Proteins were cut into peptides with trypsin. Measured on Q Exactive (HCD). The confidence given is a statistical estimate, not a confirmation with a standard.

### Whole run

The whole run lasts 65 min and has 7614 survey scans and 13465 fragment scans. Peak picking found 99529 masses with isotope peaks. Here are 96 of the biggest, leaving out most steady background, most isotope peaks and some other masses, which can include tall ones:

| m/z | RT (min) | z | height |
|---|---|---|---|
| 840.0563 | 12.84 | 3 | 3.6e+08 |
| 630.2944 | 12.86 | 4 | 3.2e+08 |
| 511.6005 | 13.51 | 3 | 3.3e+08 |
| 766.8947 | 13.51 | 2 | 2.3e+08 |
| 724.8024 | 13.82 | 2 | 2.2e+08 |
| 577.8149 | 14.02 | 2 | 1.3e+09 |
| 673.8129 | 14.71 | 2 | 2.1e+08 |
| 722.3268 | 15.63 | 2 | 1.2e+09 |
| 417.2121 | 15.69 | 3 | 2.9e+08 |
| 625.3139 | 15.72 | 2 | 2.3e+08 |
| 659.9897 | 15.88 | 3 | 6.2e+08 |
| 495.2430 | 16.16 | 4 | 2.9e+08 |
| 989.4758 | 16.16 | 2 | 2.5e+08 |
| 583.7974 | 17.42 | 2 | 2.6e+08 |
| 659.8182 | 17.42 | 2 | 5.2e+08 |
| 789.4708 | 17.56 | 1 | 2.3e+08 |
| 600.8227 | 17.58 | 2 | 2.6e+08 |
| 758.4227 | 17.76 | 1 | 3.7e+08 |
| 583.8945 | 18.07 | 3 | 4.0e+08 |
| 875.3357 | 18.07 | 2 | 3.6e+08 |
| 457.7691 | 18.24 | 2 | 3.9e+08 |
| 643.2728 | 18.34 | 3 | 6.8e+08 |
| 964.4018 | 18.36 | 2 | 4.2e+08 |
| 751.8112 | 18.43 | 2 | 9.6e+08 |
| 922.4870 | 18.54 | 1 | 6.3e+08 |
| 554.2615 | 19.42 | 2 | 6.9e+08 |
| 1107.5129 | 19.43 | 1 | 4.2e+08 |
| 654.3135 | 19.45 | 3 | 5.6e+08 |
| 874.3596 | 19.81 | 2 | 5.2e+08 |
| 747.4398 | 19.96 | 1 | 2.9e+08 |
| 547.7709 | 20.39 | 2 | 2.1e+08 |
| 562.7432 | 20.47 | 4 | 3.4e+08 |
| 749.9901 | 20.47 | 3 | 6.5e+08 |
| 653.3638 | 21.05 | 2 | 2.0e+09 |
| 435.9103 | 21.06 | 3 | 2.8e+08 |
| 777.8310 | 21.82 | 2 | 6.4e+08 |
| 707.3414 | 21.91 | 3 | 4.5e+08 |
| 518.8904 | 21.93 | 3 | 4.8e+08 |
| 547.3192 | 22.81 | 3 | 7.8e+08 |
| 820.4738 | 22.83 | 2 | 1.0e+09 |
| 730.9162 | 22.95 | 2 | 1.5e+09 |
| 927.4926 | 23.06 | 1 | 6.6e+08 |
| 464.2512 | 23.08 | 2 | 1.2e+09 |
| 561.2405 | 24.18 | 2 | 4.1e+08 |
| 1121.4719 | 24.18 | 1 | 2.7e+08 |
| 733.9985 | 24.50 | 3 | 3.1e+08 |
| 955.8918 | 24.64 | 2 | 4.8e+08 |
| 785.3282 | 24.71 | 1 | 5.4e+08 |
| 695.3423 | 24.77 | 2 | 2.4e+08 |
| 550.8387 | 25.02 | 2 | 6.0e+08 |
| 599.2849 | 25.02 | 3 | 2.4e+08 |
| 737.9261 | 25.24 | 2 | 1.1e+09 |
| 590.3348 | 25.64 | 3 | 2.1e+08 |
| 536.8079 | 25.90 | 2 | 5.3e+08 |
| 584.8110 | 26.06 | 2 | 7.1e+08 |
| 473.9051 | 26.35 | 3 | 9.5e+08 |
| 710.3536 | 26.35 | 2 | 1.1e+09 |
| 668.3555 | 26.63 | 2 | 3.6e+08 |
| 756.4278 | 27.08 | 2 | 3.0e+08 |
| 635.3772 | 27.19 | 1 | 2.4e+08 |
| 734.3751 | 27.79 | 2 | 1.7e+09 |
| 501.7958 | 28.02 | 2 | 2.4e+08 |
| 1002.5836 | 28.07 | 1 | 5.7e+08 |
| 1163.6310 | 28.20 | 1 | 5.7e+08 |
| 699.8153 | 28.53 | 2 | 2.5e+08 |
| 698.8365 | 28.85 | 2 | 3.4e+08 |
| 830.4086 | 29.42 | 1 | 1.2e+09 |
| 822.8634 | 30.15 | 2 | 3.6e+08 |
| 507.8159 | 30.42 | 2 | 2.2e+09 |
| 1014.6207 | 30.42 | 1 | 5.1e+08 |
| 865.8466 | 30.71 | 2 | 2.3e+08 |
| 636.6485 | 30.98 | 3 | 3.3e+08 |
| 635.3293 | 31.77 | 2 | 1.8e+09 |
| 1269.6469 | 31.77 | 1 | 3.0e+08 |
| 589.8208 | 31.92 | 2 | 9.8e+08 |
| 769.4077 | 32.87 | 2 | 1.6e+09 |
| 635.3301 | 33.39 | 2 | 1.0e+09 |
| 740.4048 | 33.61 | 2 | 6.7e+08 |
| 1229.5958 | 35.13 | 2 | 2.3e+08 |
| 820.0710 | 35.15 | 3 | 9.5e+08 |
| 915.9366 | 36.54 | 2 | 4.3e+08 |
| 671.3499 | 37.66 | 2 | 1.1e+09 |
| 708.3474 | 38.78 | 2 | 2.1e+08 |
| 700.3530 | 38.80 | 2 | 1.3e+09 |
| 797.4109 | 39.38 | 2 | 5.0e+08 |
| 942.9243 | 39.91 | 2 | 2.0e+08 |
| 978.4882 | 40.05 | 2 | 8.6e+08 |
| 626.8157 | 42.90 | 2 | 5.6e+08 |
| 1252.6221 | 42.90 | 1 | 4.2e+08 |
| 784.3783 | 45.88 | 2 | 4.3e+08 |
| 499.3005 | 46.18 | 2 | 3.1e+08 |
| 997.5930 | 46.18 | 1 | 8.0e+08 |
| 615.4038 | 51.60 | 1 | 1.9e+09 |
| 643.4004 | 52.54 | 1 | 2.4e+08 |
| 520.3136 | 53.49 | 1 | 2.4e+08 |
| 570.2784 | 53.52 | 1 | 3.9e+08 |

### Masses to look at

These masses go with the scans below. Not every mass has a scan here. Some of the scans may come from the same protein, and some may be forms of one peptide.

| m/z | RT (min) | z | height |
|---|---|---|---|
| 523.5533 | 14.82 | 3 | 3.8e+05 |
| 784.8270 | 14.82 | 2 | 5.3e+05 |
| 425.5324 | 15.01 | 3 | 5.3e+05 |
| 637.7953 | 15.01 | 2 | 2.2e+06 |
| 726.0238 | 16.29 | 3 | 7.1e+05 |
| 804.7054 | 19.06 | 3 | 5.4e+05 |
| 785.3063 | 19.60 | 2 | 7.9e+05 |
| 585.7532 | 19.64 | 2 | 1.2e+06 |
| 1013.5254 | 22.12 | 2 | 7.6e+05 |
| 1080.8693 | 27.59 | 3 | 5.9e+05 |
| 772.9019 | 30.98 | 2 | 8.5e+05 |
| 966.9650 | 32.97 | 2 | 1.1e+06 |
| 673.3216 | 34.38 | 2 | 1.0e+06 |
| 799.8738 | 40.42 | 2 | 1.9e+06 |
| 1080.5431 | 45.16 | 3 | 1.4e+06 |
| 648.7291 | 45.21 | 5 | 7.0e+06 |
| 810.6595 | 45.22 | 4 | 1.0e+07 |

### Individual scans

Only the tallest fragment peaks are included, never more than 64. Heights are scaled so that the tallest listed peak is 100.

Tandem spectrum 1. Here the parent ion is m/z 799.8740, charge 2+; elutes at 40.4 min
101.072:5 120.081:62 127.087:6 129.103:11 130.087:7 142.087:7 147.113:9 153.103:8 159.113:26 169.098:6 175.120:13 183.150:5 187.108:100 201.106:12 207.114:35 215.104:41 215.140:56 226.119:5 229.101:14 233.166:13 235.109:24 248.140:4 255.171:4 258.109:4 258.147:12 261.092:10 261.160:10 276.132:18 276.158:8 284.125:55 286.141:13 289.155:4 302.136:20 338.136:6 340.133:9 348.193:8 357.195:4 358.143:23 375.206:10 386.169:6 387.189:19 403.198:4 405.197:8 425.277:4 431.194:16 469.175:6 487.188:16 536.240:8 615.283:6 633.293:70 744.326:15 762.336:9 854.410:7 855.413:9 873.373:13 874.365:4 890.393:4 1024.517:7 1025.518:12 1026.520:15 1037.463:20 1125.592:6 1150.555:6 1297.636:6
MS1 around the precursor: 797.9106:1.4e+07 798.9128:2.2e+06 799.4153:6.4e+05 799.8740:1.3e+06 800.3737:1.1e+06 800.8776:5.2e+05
Potential peptides: {"DVSFLFQEPMEEK": 0.99}
Annotated peaks:
147.113: y(1) +K
276.158: y(2) +E
405.197: y(3) +E
536.240: y(4) +M
633.293: y(5) +P
762.336: y(6) +E
890.393: y(7) +Q
1037.463: y(8) +F
1150.555: y(9) +L
215.104: b(2) +DV
302.136: b(3) +S
129.103: y(1)-18
130.087: y(1)-17
258.147: y(2)-18
387.189: y(3)-18
615.283: y(5)-18
744.326: y(6)-18
873.373: y(7)-17
284.125: b(3)-18
431.194: b(4)-18
187.108: a(2)
201.106: int(PM-28)
207.114: int(SF-28)
229.101: int(PM)
233.166: int(FL-28)
235.109: int(SF)
258.109: int(QE)
261.092: int(ME)
261.160: int(FL)
340.133: int(EPM-18)
348.193: int(SFL)
358.143: int(EPM)
487.188: int(EPME)
101.072: immonium Q
120.081: immonium F

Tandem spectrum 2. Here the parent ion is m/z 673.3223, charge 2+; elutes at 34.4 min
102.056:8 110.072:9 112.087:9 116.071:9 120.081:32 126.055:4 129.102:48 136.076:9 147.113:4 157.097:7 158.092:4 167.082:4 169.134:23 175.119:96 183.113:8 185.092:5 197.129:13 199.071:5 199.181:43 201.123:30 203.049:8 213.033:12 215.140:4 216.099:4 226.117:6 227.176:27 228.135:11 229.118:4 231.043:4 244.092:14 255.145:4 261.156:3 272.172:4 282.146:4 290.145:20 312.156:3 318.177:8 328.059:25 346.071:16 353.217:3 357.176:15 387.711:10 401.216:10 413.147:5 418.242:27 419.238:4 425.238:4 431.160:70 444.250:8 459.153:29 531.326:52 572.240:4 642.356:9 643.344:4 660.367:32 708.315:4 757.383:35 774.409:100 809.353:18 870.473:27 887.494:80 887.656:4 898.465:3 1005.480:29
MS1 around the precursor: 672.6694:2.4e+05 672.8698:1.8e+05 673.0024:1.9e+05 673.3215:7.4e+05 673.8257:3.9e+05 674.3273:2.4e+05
Potential peptides: {"C(+39.99)SDILNEIKDR": 0.75, "other": 0.25}
Annotated peaks:
175.119: y(1) +R
290.145: y(2) +D
418.242: y(3) +K
531.326: y(4) +I
660.367: y(5) +E
774.409: y(6) +N
387.711: y(6)^2+
887.494: y(7) +L
444.250: y(7)^2+
231.043: b(2) +C(+39.99)S
346.071: b(3) +D
459.153: b(4) +I
572.240: b(5) +L
158.092: y(1)-17
401.216: y(3)-17
642.356: y(5)-18
643.344: y(5)-17
757.383: y(6)-17
870.473: y(7)-17
213.033: b(2)-18
328.059: b(3)-18
203.049: a(2)
431.160: a(4)
199.181: int(IL-28)
201.123: int(DI-28)
216.099: int(NE-28)
227.176: int(IL)
228.135: int(LN)
229.118: int(DI)
244.092: int(NE)
357.176: int(LNE)
102.056: immonium E
112.087: immonium R-17

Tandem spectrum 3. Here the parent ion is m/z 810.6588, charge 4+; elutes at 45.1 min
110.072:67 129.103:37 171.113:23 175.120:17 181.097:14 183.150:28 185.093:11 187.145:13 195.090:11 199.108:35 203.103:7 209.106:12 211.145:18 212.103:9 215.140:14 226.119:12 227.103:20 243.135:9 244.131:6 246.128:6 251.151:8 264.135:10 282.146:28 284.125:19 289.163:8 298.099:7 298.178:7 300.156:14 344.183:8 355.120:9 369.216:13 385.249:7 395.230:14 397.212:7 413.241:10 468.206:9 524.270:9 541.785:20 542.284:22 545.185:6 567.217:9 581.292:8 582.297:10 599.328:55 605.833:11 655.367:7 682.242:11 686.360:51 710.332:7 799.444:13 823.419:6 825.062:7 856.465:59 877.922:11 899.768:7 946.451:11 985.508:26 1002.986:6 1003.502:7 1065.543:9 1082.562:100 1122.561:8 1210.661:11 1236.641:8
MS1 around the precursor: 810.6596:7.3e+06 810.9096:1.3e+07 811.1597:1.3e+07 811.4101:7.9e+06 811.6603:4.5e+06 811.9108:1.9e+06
Potential peptides: {"LPTTLELGHC(+57.02)IIHAENDDKPEGLSPNVNR": 0.98}
Annotated peaks:
175.120: y(1) +R
289.163: y(2) +N
599.328: y(5) +PNV
686.360: y(6) +S
799.444: y(7) +L
856.465: y(8) +G
985.508: y(9) +E
1082.562: y(10) +P
541.785: y(10)^2+
1210.661: y(11) +K
605.833: y(11)^2+
877.922: y(16)^2+
946.451: y(17)^2+ +H
1002.986: y(18)^2+ +I
211.145: b(2) +LP
413.241: b(4) +TT
655.367: b(6) +LE
1122.561: b(10)
582.297: y(5)-17
1065.543: y(10)-17
395.230: b(4)-18
183.150: a(2)
385.249: a(4)
171.113: int(LG)
181.097: int(PT-18)
185.093: int(SP)
187.145: int(TL-28)
195.090: int(GH)
199.108: int(PT)
203.103: int(TT)
209.106: int(HA)
212.103: int(PN)
215.140: int(TL)
227.103: int(PE)
243.135: int(LE)
244.131: int(DK)
251.151: int(IH)
282.146: int(PTT-18)
284.125: int(PEG)
298.099: int(HC(+57.02))
298.178: int(LSP)
300.156: int(PTT)
344.183: int(TLE)
355.120: int(GHC(+57.02))
397.212: int(PEGL)
468.206: int(LGHC(+57.02))
524.270: int(HC(+57.02)II)
542.284: int(PTTLE)
581.292: int(PEGLSP)
110.072: immonium H

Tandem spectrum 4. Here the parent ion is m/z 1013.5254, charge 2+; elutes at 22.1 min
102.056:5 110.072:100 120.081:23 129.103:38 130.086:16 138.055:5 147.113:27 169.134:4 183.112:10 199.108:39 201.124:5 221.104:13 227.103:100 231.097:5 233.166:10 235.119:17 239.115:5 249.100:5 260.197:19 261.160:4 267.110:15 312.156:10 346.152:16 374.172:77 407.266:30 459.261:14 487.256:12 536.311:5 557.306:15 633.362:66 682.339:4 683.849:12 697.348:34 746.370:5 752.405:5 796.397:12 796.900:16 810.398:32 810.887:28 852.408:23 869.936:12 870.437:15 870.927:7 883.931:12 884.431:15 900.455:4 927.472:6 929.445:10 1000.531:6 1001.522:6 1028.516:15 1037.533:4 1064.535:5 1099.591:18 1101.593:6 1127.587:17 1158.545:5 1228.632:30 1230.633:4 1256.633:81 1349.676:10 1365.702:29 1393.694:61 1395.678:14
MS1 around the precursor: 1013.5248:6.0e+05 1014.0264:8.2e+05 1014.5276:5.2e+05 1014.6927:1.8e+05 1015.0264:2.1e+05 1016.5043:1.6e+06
Potential peptides: {"VTEARPGSMVVEHPEFLK": 0.99}
Annotated peaks:
147.113: y(1) +K
260.197: y(2) +L
407.266: y(3) +F
536.311: y(4) +E
633.362: y(5) +P
1228.632: y(10)
201.124: b(2) +VT
557.306: b(5) +EAR
929.445: b(9)
1028.516: b(10) +V
1127.587: b(11) +V
1256.633: b(12) +E
1393.694: b(13) +H
697.348: b(13)^2+
810.398: b(15)^2+ +PE
883.931: b(16)^2+ +F
129.103: y(1)-18
130.086: y(1)-17
752.405: y(6)-18
183.112: b(2)-18
312.156: b(3)-18
1000.531: a(10)
1099.591: a(11)
1365.702: a(13)
199.108: int(PE-28)
227.103: int(PE)
231.097: int(TE)
233.166: int(FL-28)
235.119: int(HP)
239.115: int(EH-28)
249.100: int(EH-18)
261.160: int(FL)
267.110: int(EH)
374.172: int(PEF)
487.256: int(PEFL)
102.056: immonium E
110.072: immonium H
120.081: immonium F
884.431: b(16)^2+ 13C

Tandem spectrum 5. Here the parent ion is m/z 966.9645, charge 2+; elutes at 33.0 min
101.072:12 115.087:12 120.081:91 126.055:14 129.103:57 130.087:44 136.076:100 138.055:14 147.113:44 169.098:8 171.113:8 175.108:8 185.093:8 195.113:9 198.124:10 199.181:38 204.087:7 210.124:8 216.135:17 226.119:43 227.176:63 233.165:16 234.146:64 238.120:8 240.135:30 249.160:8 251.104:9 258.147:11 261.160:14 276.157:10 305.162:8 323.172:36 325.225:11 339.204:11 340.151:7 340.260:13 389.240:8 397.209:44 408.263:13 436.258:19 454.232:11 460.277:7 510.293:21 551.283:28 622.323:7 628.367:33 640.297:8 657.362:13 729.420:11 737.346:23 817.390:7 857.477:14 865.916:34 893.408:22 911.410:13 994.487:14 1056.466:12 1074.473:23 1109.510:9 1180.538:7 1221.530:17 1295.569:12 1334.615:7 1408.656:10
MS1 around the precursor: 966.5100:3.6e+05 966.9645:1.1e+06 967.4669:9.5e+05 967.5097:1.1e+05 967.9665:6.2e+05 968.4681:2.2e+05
Potential peptides: {"TTPPQLDADSSYFLYSK": 0.99}
Annotated peaks:
147.113: y(1) +K
234.146: y(2) +S
510.293: y(4) +LY
657.362: y(5) +F
994.487: y(8) +SSY
1109.510: y(9) +D
1180.538: y(10) +A
1295.569: y(11) +D
1408.656: y(12) +L
817.390: y(14)^2+ +PQ
865.916: y(15)^2+ +P
397.209: b(4)
129.103: y(1)-18
130.087: y(1)-17
216.135: y(2)-18
185.093: b(2)-18
175.108: a(2)
195.113: int(PP)
198.124: int(PQ-28)
226.119: int(PQ)
233.165: int(FL-28)
251.104: int(SY)
261.160: int(FL)
323.172: int(PPQ)
339.204: int(PQL)
436.258: int(PPQL)
454.232: int(PQLD)
551.283: int(PPQLD)
622.323: int(PPQLDA)
640.297: int(PQLDAD)
101.072: immonium Q
120.081: immonium F
136.076: immonium Y

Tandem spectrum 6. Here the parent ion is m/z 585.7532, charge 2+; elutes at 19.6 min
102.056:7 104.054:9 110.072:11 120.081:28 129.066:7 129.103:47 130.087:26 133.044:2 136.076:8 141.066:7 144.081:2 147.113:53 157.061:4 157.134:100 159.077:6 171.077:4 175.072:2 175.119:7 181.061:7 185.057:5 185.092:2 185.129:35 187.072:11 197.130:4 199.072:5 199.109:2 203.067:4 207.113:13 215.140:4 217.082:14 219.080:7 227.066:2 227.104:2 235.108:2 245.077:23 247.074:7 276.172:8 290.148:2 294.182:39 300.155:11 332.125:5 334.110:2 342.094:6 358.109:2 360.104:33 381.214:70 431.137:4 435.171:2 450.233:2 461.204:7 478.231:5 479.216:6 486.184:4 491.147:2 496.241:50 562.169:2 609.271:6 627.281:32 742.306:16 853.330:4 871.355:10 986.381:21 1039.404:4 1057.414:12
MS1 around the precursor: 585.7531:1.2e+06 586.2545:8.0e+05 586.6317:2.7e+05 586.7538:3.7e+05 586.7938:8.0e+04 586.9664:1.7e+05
Potential peptides: {"ALDEMDYEGK": 0.90}
Annotated peaks:
147.113: y(1) +K
496.241: y(4) +YEG
742.306: y(6) +MD
871.355: y(7) +E
986.381: y(8) +D
185.129: b(2) +AL
300.155: b(3) +D
129.103: y(1)-18
130.087: y(1)-17
478.231: y(4)-18
479.216: y(4)-17
157.134: a(2)
159.077: int(EG-28)
187.072: int(EG)
217.082: int(DE-28)
219.080: int(MD-28)
227.066: int(DE-18)
245.077: int(DE)
247.074: int(MD)
491.147: int(DEMD)
102.056: immonium E
104.054: immonium M
136.076: immonium Y

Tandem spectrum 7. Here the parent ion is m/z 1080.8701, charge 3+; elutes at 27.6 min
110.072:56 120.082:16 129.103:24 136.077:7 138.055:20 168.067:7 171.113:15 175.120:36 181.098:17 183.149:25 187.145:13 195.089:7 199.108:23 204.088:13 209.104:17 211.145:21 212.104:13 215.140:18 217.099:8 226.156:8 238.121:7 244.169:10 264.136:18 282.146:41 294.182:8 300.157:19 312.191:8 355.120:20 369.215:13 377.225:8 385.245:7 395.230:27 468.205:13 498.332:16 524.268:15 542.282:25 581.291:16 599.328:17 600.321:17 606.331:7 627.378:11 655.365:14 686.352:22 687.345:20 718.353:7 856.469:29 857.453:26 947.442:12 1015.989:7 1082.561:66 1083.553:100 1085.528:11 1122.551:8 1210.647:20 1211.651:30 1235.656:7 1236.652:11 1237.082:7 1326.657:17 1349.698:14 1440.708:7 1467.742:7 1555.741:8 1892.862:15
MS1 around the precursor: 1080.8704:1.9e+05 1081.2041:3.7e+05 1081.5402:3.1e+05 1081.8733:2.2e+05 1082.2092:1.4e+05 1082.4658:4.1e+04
Relative to scan 3, this peptide measures about 0.98 Da heavier. Shared peaks include that scan's b(2), b(6), b(10) and y(1). Moved by the same mass, divided by the ion's charge: that scan's y(5) to 600.321, y(6) to 687.345, y(8) to 857.453, y(10) to 1083.553, y(10)^2+ to 542.282.
Potential peptides: {"LPTTLELGHC(+57.02)IIHAENDDKPEGLSPNVN(+0.98)R": 0.75, "LPTTLELGHC(+57.02)IIHAEN(+0.98)DDKPEGLSPNVNR": 0.10, "LPTTLELGHC(+57.02)IIHAENDDKPEGLSPN(+0.98)VNR": 0.10}
The doubt is over which residue is modified.
Annotated peaks (best match):
175.120: y(1) +R
600.321: y(5)
687.345: y(6) +S
857.453: y(8) +GL
1083.553: y(10) +PE
542.282: y(10)^2+
1211.651: y(11) +K
606.331: y(11)^2+
1326.657: y(12) +D
1555.741: y(14) +ND
1892.862: y(17) +HAE
1237.082: y(22)^2+
211.145: b(2) +LP
312.191: b(3) +T
655.365: b(6) +TLE
1122.551: b(10)
1235.656: b(11) +I
294.182: b(3)-18
395.230: b(4)-18
1467.742: b(27)-17^2+
183.149: a(2)
627.378: a(6)
171.113: int(LG)
181.098: int(PT-18)
187.145: int(TL-28)
195.089: int(GH)
199.108: int(PT)
209.104: int(HA)
212.104: int(PN)
215.140: int(TL)
226.156: int(KP)
282.146: int(PTT-18)
300.157: int(PTT)
355.120: int(GHC(+57.02))
468.205: int(LGHC(+57.02))
524.268: int(HC(+57.02)II)
110.072: immonium H

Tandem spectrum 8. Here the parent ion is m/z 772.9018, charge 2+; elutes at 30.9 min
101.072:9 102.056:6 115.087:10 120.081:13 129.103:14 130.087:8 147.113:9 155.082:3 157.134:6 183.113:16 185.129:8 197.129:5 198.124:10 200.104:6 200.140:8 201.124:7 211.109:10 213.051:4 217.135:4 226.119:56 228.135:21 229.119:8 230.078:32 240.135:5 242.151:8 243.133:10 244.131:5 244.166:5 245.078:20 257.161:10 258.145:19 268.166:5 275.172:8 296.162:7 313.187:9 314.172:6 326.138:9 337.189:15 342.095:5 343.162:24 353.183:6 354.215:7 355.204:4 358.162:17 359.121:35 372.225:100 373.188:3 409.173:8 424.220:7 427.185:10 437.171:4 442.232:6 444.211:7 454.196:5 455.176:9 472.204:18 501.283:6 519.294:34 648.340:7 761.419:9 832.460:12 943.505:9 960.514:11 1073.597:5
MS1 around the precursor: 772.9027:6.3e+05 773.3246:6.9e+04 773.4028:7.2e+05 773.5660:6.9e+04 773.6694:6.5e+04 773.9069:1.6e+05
Potential peptides: {"INDEIQALEFPQK": 0.99}
Annotated peaks:
147.113: y(1) +K
275.172: y(2) +Q
372.225: y(3) +P
519.294: y(4) +F
648.340: y(5) +E
761.419: y(6) +L
832.460: y(7) +A
960.514: y(8) +Q
1073.597: y(9) +I
228.135: b(2) +IN
343.162: b(3) +D
472.204: b(4) +E
129.103: y(1)-18
130.087: y(1)-17
257.161: y(2)-18
258.145: y(2)-17
354.215: y(3)-18
501.283: y(4)-18
211.109: b(2)-17
326.138: b(3)-17
454.196: b(4)-18
455.176: b(4)-17
200.140: a(2)
444.211: a(4)
157.134: int(AL-28)
185.129: int(AL)
198.124: int(PQ-28)
200.104: int(QA)
226.119: int(PQ)
230.078: int(ND)
242.151: int(IQ)
243.133: int(EI)
245.078: int(DE)
296.162: int(ALE-18)
313.187: int(IQA)
314.172: int(ALE)
358.162: int(DEI)
359.121: int(NDE)
373.188: int(FPQ)
442.232: int(EIQA)
101.072: immonium Q
102.056: immonium E
120.081: immonium F

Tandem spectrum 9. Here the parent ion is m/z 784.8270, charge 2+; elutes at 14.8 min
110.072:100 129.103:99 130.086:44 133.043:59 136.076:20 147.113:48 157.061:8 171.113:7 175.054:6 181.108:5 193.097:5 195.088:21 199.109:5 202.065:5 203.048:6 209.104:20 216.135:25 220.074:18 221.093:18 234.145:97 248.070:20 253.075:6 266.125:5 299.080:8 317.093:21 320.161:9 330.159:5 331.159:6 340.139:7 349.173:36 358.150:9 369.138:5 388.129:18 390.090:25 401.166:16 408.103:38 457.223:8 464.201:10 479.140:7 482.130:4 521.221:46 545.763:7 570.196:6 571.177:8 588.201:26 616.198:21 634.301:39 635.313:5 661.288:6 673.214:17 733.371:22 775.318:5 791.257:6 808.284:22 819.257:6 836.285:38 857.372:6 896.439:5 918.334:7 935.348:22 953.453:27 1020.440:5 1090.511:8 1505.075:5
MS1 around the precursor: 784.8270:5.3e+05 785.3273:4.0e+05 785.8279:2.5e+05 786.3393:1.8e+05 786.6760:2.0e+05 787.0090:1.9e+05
Potential peptides: {"C(+57.02)SC(+57.02)AHGYVLGDDSK": 0.99}
Annotated peaks:
147.113: y(1) +K
234.145: y(2) +S
349.173: y(3) +D
464.201: y(4) +D
521.221: y(5) +G
634.301: y(6) +L
733.371: y(7) +V
896.439: y(8) +Y
953.453: y(9) +G
1090.511: y(10) +H
545.763: y(10)^2+
661.288: y(12)^2+ +C(+57.02)A
248.070: b(2) +C(+57.02)S
408.103: b(3) +C(+57.02)
479.140: b(4) +A
616.198: b(5) +H
673.214: b(6) +G
836.285: b(7) +Y
935.348: b(8) +V
129.103: y(1)-18
130.086: y(1)-17
216.135: y(2)-18
331.159: y(3)-18
390.090: b(3)-18
133.043: a(1)
220.074: a(2)
588.201: a(5)
808.284: a(7)
171.113: int(LG)
181.108: int(AH-28)
193.097: int(GY-28)
195.088: int(HG)
209.104: int(AH)
221.093: int(GY)
266.125: int(AHG)
320.161: int(GYV)
358.150: int(HGY)
369.138: int(C(+57.02)AH)
401.166: int(LGDD)
457.223: int(HGYV)
110.072: immonium H
136.076: immonium Y

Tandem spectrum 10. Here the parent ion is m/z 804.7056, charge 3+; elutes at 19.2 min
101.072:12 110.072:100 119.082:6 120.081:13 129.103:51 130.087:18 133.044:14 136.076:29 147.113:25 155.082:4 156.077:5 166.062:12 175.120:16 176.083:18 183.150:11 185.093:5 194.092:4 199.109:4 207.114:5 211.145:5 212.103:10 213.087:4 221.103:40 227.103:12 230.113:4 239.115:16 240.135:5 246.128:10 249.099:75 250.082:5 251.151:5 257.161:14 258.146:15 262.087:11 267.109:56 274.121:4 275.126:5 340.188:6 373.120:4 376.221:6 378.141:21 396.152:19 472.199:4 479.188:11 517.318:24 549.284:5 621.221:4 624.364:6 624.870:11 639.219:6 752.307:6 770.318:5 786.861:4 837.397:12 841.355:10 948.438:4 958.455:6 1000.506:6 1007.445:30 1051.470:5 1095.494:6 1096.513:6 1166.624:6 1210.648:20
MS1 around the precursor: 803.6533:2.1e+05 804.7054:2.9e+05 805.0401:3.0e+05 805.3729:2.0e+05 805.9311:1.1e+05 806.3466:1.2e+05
Potential peptides: {"EHETC(+57.02)LAPELHHGNYFTTQK": 0.90}
Annotated peaks:
147.113: y(1) +K
376.221: y(3) +TQ
958.455: y(8)
267.109: b(2) +EH
396.152: b(3) +E
249.099: b(4)^2+ +T
770.318: b(6) +C(+57.02)L
841.355: b(7) +A
129.103: y(1)-18
130.087: y(1)-17
257.161: y(2)-18
258.146: y(2)-17
378.141: b(3)-18
479.188: b(4)-18
639.219: b(5)-18
752.307: b(6)-18
239.115: a(2)
199.109: int(PE-28)
212.103: int(TQ-18)
227.103: int(PE)
230.113: int(TQ)
246.128: int(C(+57.02)L-28)
251.151: int(LH)
262.087: int(TC(+57.02))
274.121: int(C(+57.02)L)
275.126: int(HH)
340.188: int(PEL)
101.072: immonium Q
110.072: immonium H
120.081: immonium F
133.044: immonium C(cam)
136.076: immonium Y

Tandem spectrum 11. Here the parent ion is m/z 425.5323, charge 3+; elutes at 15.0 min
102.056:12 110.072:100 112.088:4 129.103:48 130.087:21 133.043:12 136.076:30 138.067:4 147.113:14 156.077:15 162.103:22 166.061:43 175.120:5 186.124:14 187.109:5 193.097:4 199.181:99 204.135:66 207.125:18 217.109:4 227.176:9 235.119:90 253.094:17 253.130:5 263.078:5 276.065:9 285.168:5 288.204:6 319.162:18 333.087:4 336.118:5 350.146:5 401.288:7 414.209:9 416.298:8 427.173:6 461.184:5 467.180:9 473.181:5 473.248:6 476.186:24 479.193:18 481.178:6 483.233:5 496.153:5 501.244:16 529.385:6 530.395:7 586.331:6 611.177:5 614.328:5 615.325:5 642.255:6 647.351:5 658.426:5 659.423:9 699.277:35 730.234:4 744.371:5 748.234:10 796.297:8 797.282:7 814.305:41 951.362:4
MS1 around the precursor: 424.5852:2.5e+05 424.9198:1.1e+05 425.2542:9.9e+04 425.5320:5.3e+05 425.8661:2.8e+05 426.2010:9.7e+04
Potential peptides: {"LIPHN(+0.98)GYC(+57.02)DGK": 0.99}
Annotated peaks:
147.113: y(1) +K
204.135: y(2) +G
319.162: y(3) +D
479.193: y(4) +C(+57.02)
642.255: y(5) +Y
699.277: y(6) +G
350.146: y(6)^2+
814.305: y(7) +N(+0.98)
951.362: y(8) +H
476.186: y(8)^2+
227.176: b(2) +LI
129.103: y(1)-18
130.087: y(1)-17
186.124: y(2)-18
187.109: y(2)-17
461.184: y(4)-18
796.297: y(7)-18
797.282: y(7)-17
467.180: y(8)-18^2+
615.325: b(6)-18
199.181: a(2)
207.125: int(PH-28)
235.119: int(PH)
253.094: int(HN(+0.98))
276.065: int(C(+57.02)D)
333.087: int(C(+57.02)DG)
336.118: int(N(+0.98)GY)
473.181: int(HN(+0.98)GY)
496.153: int(N(+0.98)GYC(+57.02))
110.072: immonium H
133.043: immonium C(cam)
136.076: immonium Y

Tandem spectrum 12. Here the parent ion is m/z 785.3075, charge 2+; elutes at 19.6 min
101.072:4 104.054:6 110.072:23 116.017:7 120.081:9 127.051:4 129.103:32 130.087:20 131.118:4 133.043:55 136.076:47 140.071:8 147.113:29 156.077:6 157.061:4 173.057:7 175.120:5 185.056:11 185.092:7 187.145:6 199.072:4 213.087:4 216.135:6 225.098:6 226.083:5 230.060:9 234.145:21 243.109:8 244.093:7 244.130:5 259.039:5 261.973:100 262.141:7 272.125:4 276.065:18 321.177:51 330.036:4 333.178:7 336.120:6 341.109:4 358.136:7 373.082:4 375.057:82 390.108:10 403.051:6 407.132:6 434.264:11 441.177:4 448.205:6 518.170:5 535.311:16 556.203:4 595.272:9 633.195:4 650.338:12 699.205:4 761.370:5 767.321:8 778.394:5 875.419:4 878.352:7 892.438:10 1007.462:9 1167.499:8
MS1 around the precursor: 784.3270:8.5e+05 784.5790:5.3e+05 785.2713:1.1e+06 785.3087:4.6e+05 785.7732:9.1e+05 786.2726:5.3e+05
Potential peptides: {"DGVGDAC(+57.02)QGDFDADK": 0.90}
Annotated peaks:
147.113: y(1) +K
262.141: y(2) +D
333.178: y(3) +A
448.205: y(4) +D
595.272: y(5) +F
767.321: y(7) +GD
173.057: b(2) +DG
272.125: b(3) +V
129.103: y(1)-18
130.087: y(1)-17
878.352: y(8)-17
244.130: a(3)
101.072: immonium Q
120.081: immonium F
133.043: immonium C(cam)

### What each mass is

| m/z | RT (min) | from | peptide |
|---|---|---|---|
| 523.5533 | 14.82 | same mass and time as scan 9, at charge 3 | C(+57.02)SC(+57.02)AHGYVLGDDSK |
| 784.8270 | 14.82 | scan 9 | C(+57.02)SC(+57.02)AHGYVLGDDSK |
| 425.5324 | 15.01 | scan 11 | LIPHN(+0.98)GYC(+57.02)DGK |
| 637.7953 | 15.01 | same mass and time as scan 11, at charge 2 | LIPHN(+0.98)GYC(+57.02)DGK |
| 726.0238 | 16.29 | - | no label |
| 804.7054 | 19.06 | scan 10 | EHETC(+57.02)LAPELHHGNYFTTQK |
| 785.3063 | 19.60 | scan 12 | DGVGDAC(+57.02)QGDFDADK |
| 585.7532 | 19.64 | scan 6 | ALDEMDYEGK |
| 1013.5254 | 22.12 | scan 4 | VTEARPGSMVVEHPEFLK |
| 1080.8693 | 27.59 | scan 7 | LPTTLELGHC(+57.02)IIHAENDDKPEGLSPNVN(+0.98)R (site uncertain) |
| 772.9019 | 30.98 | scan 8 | INDEIQALEFPQK |
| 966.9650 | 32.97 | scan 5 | TTPPQLDADSSYFLYSK |
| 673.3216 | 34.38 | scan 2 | C(+39.99)SDILNEIKDR (uncertain) |
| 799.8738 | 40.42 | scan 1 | DVSFLFQEPMEEK |
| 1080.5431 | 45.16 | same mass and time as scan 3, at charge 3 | LPTTLELGHC(+57.02)IIHAENDDKPEGLSPNVNR |
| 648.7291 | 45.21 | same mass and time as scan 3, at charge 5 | LPTTLELGHC(+57.02)IIHAENDDKPEGLSPNVNR |
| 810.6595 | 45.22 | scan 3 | LPTTLELGHC(+57.02)IIHAENDDKPEGLSPNVNR |